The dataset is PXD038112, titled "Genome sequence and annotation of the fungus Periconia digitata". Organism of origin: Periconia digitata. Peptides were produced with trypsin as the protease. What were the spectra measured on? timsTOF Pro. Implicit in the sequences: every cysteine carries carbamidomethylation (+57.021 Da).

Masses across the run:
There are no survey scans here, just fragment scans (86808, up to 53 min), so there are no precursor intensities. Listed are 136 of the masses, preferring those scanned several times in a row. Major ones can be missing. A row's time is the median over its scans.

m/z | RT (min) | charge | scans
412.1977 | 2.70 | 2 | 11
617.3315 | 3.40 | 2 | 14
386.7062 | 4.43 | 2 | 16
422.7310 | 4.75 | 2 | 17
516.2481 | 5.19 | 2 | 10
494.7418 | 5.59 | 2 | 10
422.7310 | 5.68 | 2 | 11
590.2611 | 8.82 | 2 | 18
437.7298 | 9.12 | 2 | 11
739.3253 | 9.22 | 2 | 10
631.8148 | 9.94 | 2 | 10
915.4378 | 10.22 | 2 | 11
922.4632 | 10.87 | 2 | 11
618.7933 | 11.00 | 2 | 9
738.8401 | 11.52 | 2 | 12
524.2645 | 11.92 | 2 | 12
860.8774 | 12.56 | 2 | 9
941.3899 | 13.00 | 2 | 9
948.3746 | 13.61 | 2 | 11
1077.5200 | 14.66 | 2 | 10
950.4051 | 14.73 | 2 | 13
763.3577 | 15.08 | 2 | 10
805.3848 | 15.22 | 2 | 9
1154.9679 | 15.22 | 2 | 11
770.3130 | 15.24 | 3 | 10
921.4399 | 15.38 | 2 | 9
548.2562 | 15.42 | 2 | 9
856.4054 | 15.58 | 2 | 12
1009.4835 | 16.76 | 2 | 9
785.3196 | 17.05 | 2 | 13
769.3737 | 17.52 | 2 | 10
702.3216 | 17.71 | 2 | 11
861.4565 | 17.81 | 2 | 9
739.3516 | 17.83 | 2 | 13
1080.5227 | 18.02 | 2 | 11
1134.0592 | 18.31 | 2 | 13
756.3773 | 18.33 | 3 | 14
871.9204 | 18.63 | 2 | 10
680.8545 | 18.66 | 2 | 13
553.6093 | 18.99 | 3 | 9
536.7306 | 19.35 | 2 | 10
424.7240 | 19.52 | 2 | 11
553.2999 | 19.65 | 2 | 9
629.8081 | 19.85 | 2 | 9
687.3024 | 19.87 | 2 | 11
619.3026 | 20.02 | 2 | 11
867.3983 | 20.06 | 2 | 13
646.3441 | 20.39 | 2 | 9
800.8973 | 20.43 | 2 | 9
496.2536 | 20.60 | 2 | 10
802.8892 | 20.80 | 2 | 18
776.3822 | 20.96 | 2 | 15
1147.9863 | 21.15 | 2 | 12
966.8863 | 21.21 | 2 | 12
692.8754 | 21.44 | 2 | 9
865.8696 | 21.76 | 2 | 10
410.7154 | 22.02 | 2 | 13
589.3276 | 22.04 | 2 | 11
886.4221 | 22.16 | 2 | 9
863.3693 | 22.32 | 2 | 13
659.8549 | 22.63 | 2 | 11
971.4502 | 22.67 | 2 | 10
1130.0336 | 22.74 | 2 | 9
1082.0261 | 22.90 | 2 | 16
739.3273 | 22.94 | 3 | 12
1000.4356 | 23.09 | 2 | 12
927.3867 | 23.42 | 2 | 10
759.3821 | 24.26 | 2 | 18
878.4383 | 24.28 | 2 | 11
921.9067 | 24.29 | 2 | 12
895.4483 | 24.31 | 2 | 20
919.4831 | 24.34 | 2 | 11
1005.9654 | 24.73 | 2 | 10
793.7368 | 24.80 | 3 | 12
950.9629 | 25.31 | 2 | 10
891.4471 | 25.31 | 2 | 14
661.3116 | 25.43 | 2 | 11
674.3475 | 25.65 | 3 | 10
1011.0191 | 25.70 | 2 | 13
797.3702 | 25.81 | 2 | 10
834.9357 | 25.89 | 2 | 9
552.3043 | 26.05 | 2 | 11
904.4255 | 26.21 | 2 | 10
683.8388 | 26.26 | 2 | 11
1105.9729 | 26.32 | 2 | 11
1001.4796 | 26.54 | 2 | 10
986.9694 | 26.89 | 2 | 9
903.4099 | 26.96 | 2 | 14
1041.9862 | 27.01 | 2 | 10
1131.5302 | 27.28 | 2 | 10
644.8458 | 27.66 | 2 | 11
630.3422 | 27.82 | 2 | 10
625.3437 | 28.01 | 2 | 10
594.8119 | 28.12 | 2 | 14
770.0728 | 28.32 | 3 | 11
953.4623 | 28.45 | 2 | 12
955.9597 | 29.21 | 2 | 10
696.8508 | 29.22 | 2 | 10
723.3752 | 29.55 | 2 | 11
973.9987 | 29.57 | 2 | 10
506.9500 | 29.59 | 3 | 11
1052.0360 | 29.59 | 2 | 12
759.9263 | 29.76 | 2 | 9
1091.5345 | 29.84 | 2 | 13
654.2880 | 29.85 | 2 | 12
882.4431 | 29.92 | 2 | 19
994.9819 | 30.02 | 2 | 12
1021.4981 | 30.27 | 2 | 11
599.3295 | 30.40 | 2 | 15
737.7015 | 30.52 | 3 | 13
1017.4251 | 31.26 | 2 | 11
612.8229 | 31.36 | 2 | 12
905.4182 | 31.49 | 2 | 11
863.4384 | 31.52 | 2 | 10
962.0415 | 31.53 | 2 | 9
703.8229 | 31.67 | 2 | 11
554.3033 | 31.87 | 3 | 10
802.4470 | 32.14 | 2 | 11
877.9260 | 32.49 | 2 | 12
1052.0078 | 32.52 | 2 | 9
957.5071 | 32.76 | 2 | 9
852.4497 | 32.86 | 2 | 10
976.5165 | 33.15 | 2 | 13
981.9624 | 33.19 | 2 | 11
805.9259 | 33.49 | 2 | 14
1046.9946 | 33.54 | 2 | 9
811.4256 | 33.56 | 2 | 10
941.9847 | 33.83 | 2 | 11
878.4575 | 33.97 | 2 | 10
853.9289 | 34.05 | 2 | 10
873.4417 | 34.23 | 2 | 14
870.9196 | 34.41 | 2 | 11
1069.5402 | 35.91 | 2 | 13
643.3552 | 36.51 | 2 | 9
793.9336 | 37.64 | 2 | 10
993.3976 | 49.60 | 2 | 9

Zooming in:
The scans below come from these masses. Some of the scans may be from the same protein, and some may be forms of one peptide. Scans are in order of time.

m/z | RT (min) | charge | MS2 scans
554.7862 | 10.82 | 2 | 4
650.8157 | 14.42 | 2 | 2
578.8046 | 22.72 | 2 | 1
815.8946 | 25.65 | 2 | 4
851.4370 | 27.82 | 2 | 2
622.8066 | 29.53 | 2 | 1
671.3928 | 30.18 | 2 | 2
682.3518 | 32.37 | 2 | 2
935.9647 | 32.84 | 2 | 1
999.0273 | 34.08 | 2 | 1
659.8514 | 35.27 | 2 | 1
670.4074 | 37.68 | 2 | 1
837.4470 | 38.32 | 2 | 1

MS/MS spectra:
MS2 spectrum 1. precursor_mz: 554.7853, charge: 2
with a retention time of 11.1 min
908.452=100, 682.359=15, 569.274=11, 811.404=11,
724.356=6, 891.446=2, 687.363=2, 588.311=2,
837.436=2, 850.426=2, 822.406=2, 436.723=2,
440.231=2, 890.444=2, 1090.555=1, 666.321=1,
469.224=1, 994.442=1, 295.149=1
Fragment annotation:
440.23	y4
569.27	y5 +E
682.36	y6 +L
811.40	y7 +E
908.45	y8 +P
295.15	y2-NH3
890.44	y8-H2O
469.22	PELE internal
Matches:
* TVPELEGAHR - secure, 99%
From: Coatomer subunit alpha (PDIGIT_LOCUS8396, A0A9W4XRX3)

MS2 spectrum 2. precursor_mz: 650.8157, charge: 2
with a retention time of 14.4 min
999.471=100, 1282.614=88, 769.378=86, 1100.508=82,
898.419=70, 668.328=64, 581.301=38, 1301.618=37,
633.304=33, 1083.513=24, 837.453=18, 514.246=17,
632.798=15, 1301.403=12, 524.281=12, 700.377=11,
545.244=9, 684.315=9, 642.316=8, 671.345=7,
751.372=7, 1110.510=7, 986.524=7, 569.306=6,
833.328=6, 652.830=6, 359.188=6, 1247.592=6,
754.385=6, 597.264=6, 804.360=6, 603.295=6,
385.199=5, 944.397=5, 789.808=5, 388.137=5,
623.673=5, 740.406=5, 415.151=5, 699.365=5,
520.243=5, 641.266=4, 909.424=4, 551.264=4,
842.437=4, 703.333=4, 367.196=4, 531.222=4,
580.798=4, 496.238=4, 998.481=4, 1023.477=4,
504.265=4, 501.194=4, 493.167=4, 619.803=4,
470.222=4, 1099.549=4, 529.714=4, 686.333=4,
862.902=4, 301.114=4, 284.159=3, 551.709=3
Fragment annotation:
524.28	y4
581.30	y5 +G
668.33	y6 +S
769.38	y7 +T
385.20	y7++
898.42	y8 +E
999.47	y9 +T
1100.51	y10 +T
633.30	b6
751.37	y7-H2O
1083.51	y10-NH3
284.16	b3-H2O
514.25	b5-H2O
642.32	p-NH3++
Matches:
* SLTTETSGSYVR - secure, 99%
From: AAA+ ATPase domain-containing protein (PDIGIT_LOCUS14891, A0A9W4XX01)

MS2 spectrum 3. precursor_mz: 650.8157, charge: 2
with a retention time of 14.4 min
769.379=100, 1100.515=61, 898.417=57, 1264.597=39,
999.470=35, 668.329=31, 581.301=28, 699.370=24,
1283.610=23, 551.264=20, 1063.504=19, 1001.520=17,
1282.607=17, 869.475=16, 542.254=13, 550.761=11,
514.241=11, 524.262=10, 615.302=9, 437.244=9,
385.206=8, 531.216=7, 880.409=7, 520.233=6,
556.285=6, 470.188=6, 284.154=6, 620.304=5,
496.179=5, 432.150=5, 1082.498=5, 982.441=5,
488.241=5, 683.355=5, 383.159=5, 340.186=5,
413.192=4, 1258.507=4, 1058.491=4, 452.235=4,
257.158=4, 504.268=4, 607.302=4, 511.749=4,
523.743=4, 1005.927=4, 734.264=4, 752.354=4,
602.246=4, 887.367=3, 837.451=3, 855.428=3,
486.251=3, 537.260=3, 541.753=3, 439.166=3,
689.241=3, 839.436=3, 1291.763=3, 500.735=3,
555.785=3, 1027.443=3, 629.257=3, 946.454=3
The same precursor as scan 2 and at about the same time. Recurring here: that scan's y5, y6, y7, y8, y9 and y10.
Fragment annotation:
437.24	y3 +YVR
581.30	y5 +GS
668.33	y6 +S
769.38	y7 +T
898.42	y8 +E
999.47	y9 +T
1100.52	y10 +T
550.76	y10++
607.30	y11++ +L
1027.44	b10
257.16	y2-NH3
752.35	y7-NH3
880.41	y8-H2O
982.44	y9-NH3
1082.50	y10-H2O
541.75	y10-H2O++
542.25	y10-NH3++
284.15	b3-H2O
385.21	b4-H2O
514.24	b5-H2O
615.30	b6-H2O
Matches:
* SLTTETSGSYVR - secure, 99%
From: AAA+ ATPase domain-containing protein (PDIGIT_LOCUS14891, A0A9W4XX01)

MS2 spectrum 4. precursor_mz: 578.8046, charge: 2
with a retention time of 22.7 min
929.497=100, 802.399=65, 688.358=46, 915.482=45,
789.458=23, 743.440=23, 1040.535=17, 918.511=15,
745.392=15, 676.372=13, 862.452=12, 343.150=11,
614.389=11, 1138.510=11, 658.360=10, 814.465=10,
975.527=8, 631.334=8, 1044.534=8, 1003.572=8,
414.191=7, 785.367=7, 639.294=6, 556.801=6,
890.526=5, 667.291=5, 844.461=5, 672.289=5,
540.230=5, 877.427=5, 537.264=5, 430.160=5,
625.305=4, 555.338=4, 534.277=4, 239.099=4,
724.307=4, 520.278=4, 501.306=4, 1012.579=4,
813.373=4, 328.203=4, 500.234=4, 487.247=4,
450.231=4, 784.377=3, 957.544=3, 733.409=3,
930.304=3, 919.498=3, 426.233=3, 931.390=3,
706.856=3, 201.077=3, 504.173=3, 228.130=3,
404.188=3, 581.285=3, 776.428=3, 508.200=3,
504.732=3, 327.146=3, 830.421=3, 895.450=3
Fragment annotation:
501.31	y4
614.39	y5 +L
814.47	y7 +AE
929.50	y8 +D
228.13	b2 +VQ
414.19	b4 +DA
520.28	y9-H2O++
639.29	b6-NH3
Matches:
* VQDAELNLVR - probable, 90%
From: Uncharacterized protein (PDIGIT_LOCUS12225, A0A9W4UN91)

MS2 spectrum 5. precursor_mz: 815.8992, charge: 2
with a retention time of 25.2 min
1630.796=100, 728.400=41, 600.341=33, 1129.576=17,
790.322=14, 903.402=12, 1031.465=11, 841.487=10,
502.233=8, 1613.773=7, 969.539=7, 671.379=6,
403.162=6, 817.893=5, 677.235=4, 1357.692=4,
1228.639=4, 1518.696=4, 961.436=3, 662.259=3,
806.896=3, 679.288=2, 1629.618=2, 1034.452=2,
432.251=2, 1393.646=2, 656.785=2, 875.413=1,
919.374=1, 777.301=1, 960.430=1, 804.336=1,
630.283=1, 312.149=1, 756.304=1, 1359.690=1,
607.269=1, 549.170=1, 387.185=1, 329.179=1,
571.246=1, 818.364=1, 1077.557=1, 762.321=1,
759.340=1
Fragment annotation:
432.25	y4
600.34	y6 +PA
671.38	y7 +A
728.40	y8 +G
841.49	y9 +I
969.54	y10 +Q
1129.58	y11 +C
1228.64	y12 +V
1357.69	y13 +E
403.16	b3 +ICE
502.23	b4 +V
662.26	b5 +C
790.32	b6 +Q
903.40	b7 +I
960.43	b8 +G
1031.47	b9 +A
762.32	a6
806.90	p-H2O++
1630.80	p
329.18	ASGL internal
Matches:
* ICEVCQIGAPASGLR - secure, 99%
From: Coatomer subunit alpha (PDIGIT_LOCUS8396, A0A9W4XRX3)

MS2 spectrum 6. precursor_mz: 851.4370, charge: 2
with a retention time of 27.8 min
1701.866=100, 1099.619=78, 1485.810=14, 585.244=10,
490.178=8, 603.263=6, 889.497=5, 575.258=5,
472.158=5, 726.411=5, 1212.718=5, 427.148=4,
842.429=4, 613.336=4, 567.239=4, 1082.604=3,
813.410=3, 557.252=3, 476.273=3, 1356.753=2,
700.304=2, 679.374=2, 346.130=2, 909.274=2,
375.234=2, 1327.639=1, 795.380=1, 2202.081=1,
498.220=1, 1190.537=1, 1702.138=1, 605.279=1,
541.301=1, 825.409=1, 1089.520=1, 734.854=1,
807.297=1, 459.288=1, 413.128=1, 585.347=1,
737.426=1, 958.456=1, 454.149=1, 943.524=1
Fragment annotation:
375.23	y3 +VTR
613.34	y5 +HT
889.50	y7 +YI
1099.62	y9 +PL
1212.72	y10 +I
1356.75	y12 +GS
1485.81	y13 +E
346.13	b3 +SEE
490.18	b5 +GS
603.26	b6 +I
700.30	b7 +P
813.41	b8 +L
1327.64	b12
1082.60	y9-NH3
541.30	y9-H2O++
472.16	b5-H2O
585.24	b6-H2O
795.38	b8-H2O
958.46	b9-H2O
842.43	p-H2O++
Matches:
* SEEGSIPLYIHTVTR - secure, 99%
From: AAA+ ATPase domain-containing protein (PDIGIT_LOCUS14891, A0A9W4XX01)

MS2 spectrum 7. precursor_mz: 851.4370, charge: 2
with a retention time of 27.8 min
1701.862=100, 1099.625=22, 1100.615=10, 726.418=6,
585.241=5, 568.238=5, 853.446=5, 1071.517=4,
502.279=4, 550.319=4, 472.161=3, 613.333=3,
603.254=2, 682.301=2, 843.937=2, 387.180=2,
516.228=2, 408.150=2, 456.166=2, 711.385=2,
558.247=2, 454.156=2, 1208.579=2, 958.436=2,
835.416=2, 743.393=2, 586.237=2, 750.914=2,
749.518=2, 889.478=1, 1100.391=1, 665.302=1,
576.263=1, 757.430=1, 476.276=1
The same precursor as scan 6 and at about the same time. Recurring here: that scan's b6, y5 and y7.
Fragment annotation:
476.28	y4
613.33	y5 +H
726.42	y6 +I
889.48	y7 +Y
743.39	y13++
603.25	b6
472.16	b5-H2O
585.24	b6-H2O
682.30	b7-H2O
958.44	b9-H2O
1071.52	b10-H2O
1208.58	b11-H2O
1701.86	p
387.18	EGSI internal
Matches:
* SEEGSIPLYIHTVTR - probable, 90%
From: AAA+ ATPase domain-containing protein (PDIGIT_LOCUS14891, A0A9W4XX01)

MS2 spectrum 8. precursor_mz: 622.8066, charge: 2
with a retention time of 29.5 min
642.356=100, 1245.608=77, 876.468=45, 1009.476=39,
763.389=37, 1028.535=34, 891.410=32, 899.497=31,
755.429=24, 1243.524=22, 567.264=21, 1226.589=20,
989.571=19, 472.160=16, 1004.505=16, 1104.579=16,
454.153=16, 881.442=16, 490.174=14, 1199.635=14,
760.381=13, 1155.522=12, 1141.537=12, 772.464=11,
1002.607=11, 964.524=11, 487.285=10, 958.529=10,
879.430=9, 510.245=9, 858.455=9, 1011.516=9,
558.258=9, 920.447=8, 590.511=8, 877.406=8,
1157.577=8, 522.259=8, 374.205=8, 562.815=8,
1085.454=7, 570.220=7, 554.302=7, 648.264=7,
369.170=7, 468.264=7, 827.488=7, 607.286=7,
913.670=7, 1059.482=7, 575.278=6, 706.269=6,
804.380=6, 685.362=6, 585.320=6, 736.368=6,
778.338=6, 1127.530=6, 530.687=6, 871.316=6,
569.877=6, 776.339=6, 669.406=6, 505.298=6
Compared with scan 6, the neutral mass is about 457.26 Da lighter. Shared peaks include that scan's b5. Moved by the same mass: that scan's y9 to 642.36 (y5 here), y12 to 899.50 (y8 here), y13 to 1028.54 (y9 here).
Fragment annotation:
642.36	y5
899.50	y8 +GSI
1028.54	y9 +E
1157.58	y10 +E
490.17	b5
472.16	b5-H2O
374.21	PLY internal
487.29	IPLY internal
Matches:
* SEEGSIPLYIH - secure, 99%
From: AAA+ ATPase domain-containing protein (PDIGIT_LOCUS14891, A0A9W4XX01)

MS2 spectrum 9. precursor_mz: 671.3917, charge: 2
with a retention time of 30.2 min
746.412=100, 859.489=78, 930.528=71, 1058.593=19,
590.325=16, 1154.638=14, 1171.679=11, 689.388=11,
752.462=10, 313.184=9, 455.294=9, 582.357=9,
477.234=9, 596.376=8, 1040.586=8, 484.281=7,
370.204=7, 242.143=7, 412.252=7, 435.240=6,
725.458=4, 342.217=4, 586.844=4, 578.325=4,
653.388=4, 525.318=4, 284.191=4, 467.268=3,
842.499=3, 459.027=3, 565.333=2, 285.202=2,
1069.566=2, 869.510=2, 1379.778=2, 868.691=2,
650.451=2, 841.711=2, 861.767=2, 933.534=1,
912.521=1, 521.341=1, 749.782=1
Fragment annotation:
477.23	y4
590.33	y5 +I
689.39	y6 +V
746.41	y7 +G
859.49	y8 +I
930.53	y9 +A
1058.59	y10 +Q
1171.68	y11 +L
284.19	b3 +AVL
412.25	b4 +Q
596.38	b6 +AI
653.39	b7 +G
752.46	b8 +V
912.52	y9-H2O
1040.59	y10-H2O
1154.64	y11-NH3
313.18	LQA internal
370.20	QAIG internal
Matches:
* AVLQAIGVISSQR - secure, 99%
From: Uncharacterized protein (PDIGIT_LOCUS7431, A0A9W4UER7)

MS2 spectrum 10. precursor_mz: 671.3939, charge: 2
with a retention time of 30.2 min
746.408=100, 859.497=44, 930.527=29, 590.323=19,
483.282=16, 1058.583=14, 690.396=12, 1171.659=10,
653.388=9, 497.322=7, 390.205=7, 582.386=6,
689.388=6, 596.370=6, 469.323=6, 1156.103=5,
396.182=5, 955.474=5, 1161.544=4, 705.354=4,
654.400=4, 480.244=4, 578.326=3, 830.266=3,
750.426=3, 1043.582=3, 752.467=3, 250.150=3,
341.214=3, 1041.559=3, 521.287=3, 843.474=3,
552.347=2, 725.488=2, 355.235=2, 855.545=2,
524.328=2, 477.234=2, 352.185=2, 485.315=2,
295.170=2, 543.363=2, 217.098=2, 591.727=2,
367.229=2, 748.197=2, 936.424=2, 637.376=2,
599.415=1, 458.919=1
The same precursor as scan 9 and at about the same time. Recurring here: scan 9's y4, y5, y6, y7, y8, y9, y10 and y11.
Fragment annotation:
390.21	y3 +SQR
477.23	y4 +S
590.32	y5 +I
689.39	y6 +V
746.41	y7 +G
859.50	y8 +I
930.53	y9 +A
1058.58	y10 +Q
1171.66	y11 +L
483.28	b5
596.37	b6 +I
653.39	b7 +G
752.47	b8 +V
1041.56	y10-NH3
521.29	y10-NH3++
341.21	VLQ internal
Matches:
* AVLQAIGVISSQR - secure, 99%
From: Uncharacterized protein (PDIGIT_LOCUS7431, A0A9W4UER7)

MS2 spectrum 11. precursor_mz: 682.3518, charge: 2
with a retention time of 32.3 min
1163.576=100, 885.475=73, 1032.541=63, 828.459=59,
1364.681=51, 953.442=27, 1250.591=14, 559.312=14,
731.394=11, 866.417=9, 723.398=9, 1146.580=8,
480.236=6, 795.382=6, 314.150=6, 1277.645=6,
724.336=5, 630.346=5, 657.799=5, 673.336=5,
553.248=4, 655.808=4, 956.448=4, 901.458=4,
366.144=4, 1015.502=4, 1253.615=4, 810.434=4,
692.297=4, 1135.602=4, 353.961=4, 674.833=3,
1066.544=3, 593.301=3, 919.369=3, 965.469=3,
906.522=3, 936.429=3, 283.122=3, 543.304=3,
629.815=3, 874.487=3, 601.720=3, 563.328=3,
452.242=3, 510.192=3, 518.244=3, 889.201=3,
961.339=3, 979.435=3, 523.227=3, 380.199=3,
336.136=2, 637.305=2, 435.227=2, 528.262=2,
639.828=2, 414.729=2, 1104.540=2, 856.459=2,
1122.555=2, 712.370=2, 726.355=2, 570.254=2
Fragment annotation:
593.30	y5
724.34	y6 +M
795.38	y7 +A
866.42	y8 +A
953.44	y9 +S
1066.54	y10 +L
1163.58	y11 +P
936.43	y9-NH3
1146.58	y11-NH3
1015.50	b10-NH3
673.34	p-H2O++
Matches:
* SLPLSAAMNFANK - secure, 99%
From: Coatomer subunit alpha (PDIGIT_LOCUS8396, A0A9W4XRX3)

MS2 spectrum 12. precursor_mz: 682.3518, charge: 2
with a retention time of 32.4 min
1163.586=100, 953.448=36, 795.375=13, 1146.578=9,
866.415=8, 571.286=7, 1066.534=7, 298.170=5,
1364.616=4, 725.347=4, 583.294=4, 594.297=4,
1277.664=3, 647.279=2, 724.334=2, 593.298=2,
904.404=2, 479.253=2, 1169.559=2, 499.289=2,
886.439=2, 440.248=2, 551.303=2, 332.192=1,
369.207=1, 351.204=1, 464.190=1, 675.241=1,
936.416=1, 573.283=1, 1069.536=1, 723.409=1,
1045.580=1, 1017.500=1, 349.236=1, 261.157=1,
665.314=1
Same precursor as scan 11 and at about the same time. Recurring here: that scan's y5, y6, y7, y8, y9, y10 and y11.
Fragment annotation:
261.16	y2 +NK
332.19	y3 +A
479.25	y4 +F
593.30	y5 +N
724.33	y6 +M
795.38	y7 +A
866.42	y8 +A
953.45	y9 +S
1066.53	y10 +L
1163.59	y11 +P
936.42	y9-NH3
1146.58	y11-NH3
573.28	y11-H2O++
440.25	PLSAA internal
571.29	PLSAAM internal
Matches:
* SLPLSAAMNFANK - secure, 99%
From: Coatomer subunit alpha (PDIGIT_LOCUS8396, A0A9W4XRX3)

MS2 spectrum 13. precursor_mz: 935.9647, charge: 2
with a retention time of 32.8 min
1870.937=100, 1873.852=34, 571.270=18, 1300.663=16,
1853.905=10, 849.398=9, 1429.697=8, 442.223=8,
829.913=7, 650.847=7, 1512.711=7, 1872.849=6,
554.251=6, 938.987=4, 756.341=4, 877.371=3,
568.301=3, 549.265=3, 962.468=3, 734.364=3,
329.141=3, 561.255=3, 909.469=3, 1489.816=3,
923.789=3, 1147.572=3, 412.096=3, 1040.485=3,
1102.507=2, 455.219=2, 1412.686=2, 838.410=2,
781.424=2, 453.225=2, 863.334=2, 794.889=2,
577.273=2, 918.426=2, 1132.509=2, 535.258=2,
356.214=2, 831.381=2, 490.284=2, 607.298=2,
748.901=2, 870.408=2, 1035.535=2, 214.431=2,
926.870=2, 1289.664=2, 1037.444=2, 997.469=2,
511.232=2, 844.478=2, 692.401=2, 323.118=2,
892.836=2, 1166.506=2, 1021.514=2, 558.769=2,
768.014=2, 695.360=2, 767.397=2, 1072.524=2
Fragment annotation:
734.36	y7
849.40	y8 +D
962.47	y9 +I
1300.66	y12 +PLQ
650.85	y12++
1429.70	y13 +E
329.14	b3 +NVD
442.22	b4 +I
571.27	b5 +E
781.42	b7 +PL
909.47	b8 +Q
831.38	y8-H2O
1072.52	y10-H2O
1412.69	y13-NH3
554.25	b5-NH3
1870.94	p
Matches:
* NVDIEPLQIDSGDLNTK - probable, 90%
From: AAA+ ATPase domain-containing protein (PDIGIT_LOCUS14891, A0A9W4XX01)

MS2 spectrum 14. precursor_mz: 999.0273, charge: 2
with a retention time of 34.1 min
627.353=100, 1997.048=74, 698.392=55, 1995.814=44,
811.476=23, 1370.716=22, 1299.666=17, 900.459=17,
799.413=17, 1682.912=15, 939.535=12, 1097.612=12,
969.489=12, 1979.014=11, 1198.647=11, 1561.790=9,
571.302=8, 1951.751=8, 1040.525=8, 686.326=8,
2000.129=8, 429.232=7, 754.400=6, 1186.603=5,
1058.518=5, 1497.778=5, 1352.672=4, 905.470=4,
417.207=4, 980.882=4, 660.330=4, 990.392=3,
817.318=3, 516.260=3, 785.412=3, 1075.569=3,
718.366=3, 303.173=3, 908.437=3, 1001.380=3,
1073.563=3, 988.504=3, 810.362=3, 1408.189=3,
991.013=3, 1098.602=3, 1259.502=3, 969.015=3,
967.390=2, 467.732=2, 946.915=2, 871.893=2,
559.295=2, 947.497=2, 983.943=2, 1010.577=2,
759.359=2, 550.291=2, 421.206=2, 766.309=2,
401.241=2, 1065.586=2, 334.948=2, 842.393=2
Fragment annotation:
303.17	y2 +QR
627.35	y5 +PLN
698.39	y6 +A
811.48	y7 +L
939.54	y8 +Q
1010.58	y9 +A
1097.61	y10 +S
1198.65	y11 +T
1497.78	y14 +ADL
429.23	b4
571.30	b6 +AA
686.33	b7 +D
799.41	b8 +L
900.46	b9 +T
1058.52	b11 +SA
1186.60	b12 +Q
1299.67	b13 +L
1370.72	b14 +A
969.49	b10-H2O
1040.53	b11-H2O
1352.67	b14-H2O
1997.05	p
Matches:
* SEVLAADLTSAQLAPLNQR - secure, 99%
From: AAA+ ATPase domain-containing protein (PDIGIT_LOCUS14891, A0A9W4XX01)

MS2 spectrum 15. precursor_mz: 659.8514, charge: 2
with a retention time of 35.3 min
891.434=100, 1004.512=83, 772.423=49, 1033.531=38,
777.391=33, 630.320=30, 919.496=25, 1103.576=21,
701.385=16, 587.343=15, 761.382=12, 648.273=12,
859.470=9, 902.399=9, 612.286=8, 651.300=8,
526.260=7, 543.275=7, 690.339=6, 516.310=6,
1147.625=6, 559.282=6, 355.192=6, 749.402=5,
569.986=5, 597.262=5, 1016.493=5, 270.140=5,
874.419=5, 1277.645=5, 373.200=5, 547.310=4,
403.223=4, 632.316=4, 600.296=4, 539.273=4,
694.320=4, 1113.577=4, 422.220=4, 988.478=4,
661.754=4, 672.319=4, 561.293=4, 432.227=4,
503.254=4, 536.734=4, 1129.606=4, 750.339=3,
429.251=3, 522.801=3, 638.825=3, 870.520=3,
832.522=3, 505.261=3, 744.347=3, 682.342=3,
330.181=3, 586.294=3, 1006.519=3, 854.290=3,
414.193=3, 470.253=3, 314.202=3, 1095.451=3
Fragment annotation:
403.22	y3 +LDR
516.31	y4 +L
587.34	y5 +A
701.39	y6 +N
772.42	y7 +A
919.50	y8 +F
1033.53	y9 +N
1016.49	y9-NH3
1129.61	y10-NH3
Matches:
* TALNFANALLDR - secure, 99%
From: Coatomer subunit alpha (PDIGIT_LOCUS8396, A0A9W4XRX3)

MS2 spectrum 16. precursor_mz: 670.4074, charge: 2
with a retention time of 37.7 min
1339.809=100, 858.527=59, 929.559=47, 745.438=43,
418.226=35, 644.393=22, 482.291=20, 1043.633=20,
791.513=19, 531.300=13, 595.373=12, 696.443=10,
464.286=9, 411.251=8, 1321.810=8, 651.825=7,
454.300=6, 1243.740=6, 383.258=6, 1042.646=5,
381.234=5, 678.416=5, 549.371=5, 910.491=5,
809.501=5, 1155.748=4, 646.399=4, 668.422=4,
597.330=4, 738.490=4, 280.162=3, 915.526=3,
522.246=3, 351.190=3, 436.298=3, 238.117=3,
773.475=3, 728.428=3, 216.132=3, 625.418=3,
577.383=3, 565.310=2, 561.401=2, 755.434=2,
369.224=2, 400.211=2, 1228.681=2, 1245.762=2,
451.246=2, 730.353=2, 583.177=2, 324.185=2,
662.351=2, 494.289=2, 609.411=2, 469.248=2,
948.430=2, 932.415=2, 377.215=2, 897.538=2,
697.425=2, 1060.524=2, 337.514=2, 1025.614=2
Fragment annotation:
418.23	y4
531.30	y5 +L
644.39	y6 +I
745.44	y7 +T
858.53	y8 +I
929.56	y9 +A
1042.65	y10 +L
1155.75	y11 +L
411.25	b4
482.29	b5 +A
595.37	b6 +I
809.50	b8 +TI
216.13	y2-H2O
400.21	y4-H2O
728.43	y7-NH3
1025.61	y10-NH3
280.16	b3-H2O
464.29	b5-H2O
678.42	b7-H2O
791.51	b8-H2O
454.30	a5
1339.81	p
Matches:
* PSLLAITILPSSK - secure, 99%
From: Uncharacterized protein (PDIGIT_LOCUS7431, A0A9W4UER7)

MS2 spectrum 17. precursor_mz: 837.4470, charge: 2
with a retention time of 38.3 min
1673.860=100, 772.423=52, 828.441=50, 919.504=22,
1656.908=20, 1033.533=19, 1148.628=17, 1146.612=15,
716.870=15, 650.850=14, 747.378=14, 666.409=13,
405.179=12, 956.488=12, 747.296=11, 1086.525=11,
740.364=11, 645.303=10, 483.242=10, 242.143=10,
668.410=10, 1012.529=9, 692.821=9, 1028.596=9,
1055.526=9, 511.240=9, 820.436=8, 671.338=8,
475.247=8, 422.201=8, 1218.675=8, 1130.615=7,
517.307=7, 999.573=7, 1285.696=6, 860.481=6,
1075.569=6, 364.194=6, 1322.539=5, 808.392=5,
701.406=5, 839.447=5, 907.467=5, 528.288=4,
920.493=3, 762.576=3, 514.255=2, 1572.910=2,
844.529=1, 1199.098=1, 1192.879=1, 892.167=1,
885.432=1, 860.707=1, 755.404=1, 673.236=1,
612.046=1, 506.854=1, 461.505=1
Compared with scan 15, this peptide measures about 355.19 Da heavier. Shared peaks include scan 15's y7, y8 and y9.
Fragment annotation:
701.41	y6
772.42	y7 +A
919.50	y8 +F
1033.53	y9 +N
1146.61	y10 +L
716.87	y13++ +NTA
528.29	b5
755.40	b7 +LN
650.85	y12-H2O++
511.24	b5-NH3
885.43	b8-NH3
956.49	b9-NH3
828.44	p-H2O++
Matches:
* QLNTALNFANALLDR - favoured, 80%
From: Coatomer subunit alpha (PDIGIT_LOCUS8396, A0A9W4XRX3), if the peptide is right

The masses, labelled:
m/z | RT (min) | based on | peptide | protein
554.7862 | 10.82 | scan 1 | TVPELEGAHR | Coatomer subunit alpha (A0A9W4XRX3)
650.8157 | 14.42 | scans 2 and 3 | SLTTETSGSYVR | AAA+ ATPase domain-containing protein (A0A9W4XX01)
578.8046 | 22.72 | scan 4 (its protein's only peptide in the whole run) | VQDAELNLVR | Uncharacterized protein (A0A9W4UN91) (rests on one peptide)
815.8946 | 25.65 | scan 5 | ICEVCQIGAPASGLR | Coatomer subunit alpha (A0A9W4XRX3)
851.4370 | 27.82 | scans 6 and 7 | SEEGSIPLYIHTVTR | AAA+ ATPase domain-containing protein (A0A9W4XX01)
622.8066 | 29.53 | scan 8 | SEEGSIPLYIH | AAA+ ATPase domain-containing protein (A0A9W4XX01)
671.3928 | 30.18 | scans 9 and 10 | AVLQAIGVISSQR | Uncharacterized protein (A0A9W4UER7)
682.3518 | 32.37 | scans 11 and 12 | SLPLSAAMNFANK | Coatomer subunit alpha (A0A9W4XRX3)
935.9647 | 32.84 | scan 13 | NVDIEPLQIDSGDLNTK | AAA+ ATPase domain-containing protein (A0A9W4XX01)
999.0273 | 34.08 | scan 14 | SEVLAADLTSAQLAPLNQR | AAA+ ATPase domain-containing protein (A0A9W4XX01)
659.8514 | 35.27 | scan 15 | TALNFANALLDR | Coatomer subunit alpha (A0A9W4XRX3)
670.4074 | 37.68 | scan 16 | PSLLAITILPSSK | Uncharacterized protein (A0A9W4UER7)
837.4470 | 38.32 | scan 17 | QLNTALNFANALLDR (uncertain) | Coatomer subunit alpha (A0A9W4XRX3), if the peptide is right

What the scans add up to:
- Scans 1, 5, 11, 12 and 15: 4 peptides of Coatomer subunit alpha (PDIGIT_LOCUS8396, A0A9W4XRX3). These scans cover residues 1095-1117, 1123-1134 and 1206-1220 of its 1223 residues. Scan 17 may belong here too.
- Scans 2, 3, 6, 7, 8, 13 and 14: 5 peptides of AAA+ ATPase domain-containing protein (PDIGIT_LOCUS14891, A0A9W4XX01). These scans cover residues 185-201, 211-225, 248-266 and 469-480 of its 498 residues.
- Scans 9, 10 and 16: 2 peptides of Uncharacterized protein (PDIGIT_LOCUS7431, A0A9W4UER7). These scans cover residues 1009-1021 and 1174-1186 of its 1228 residues.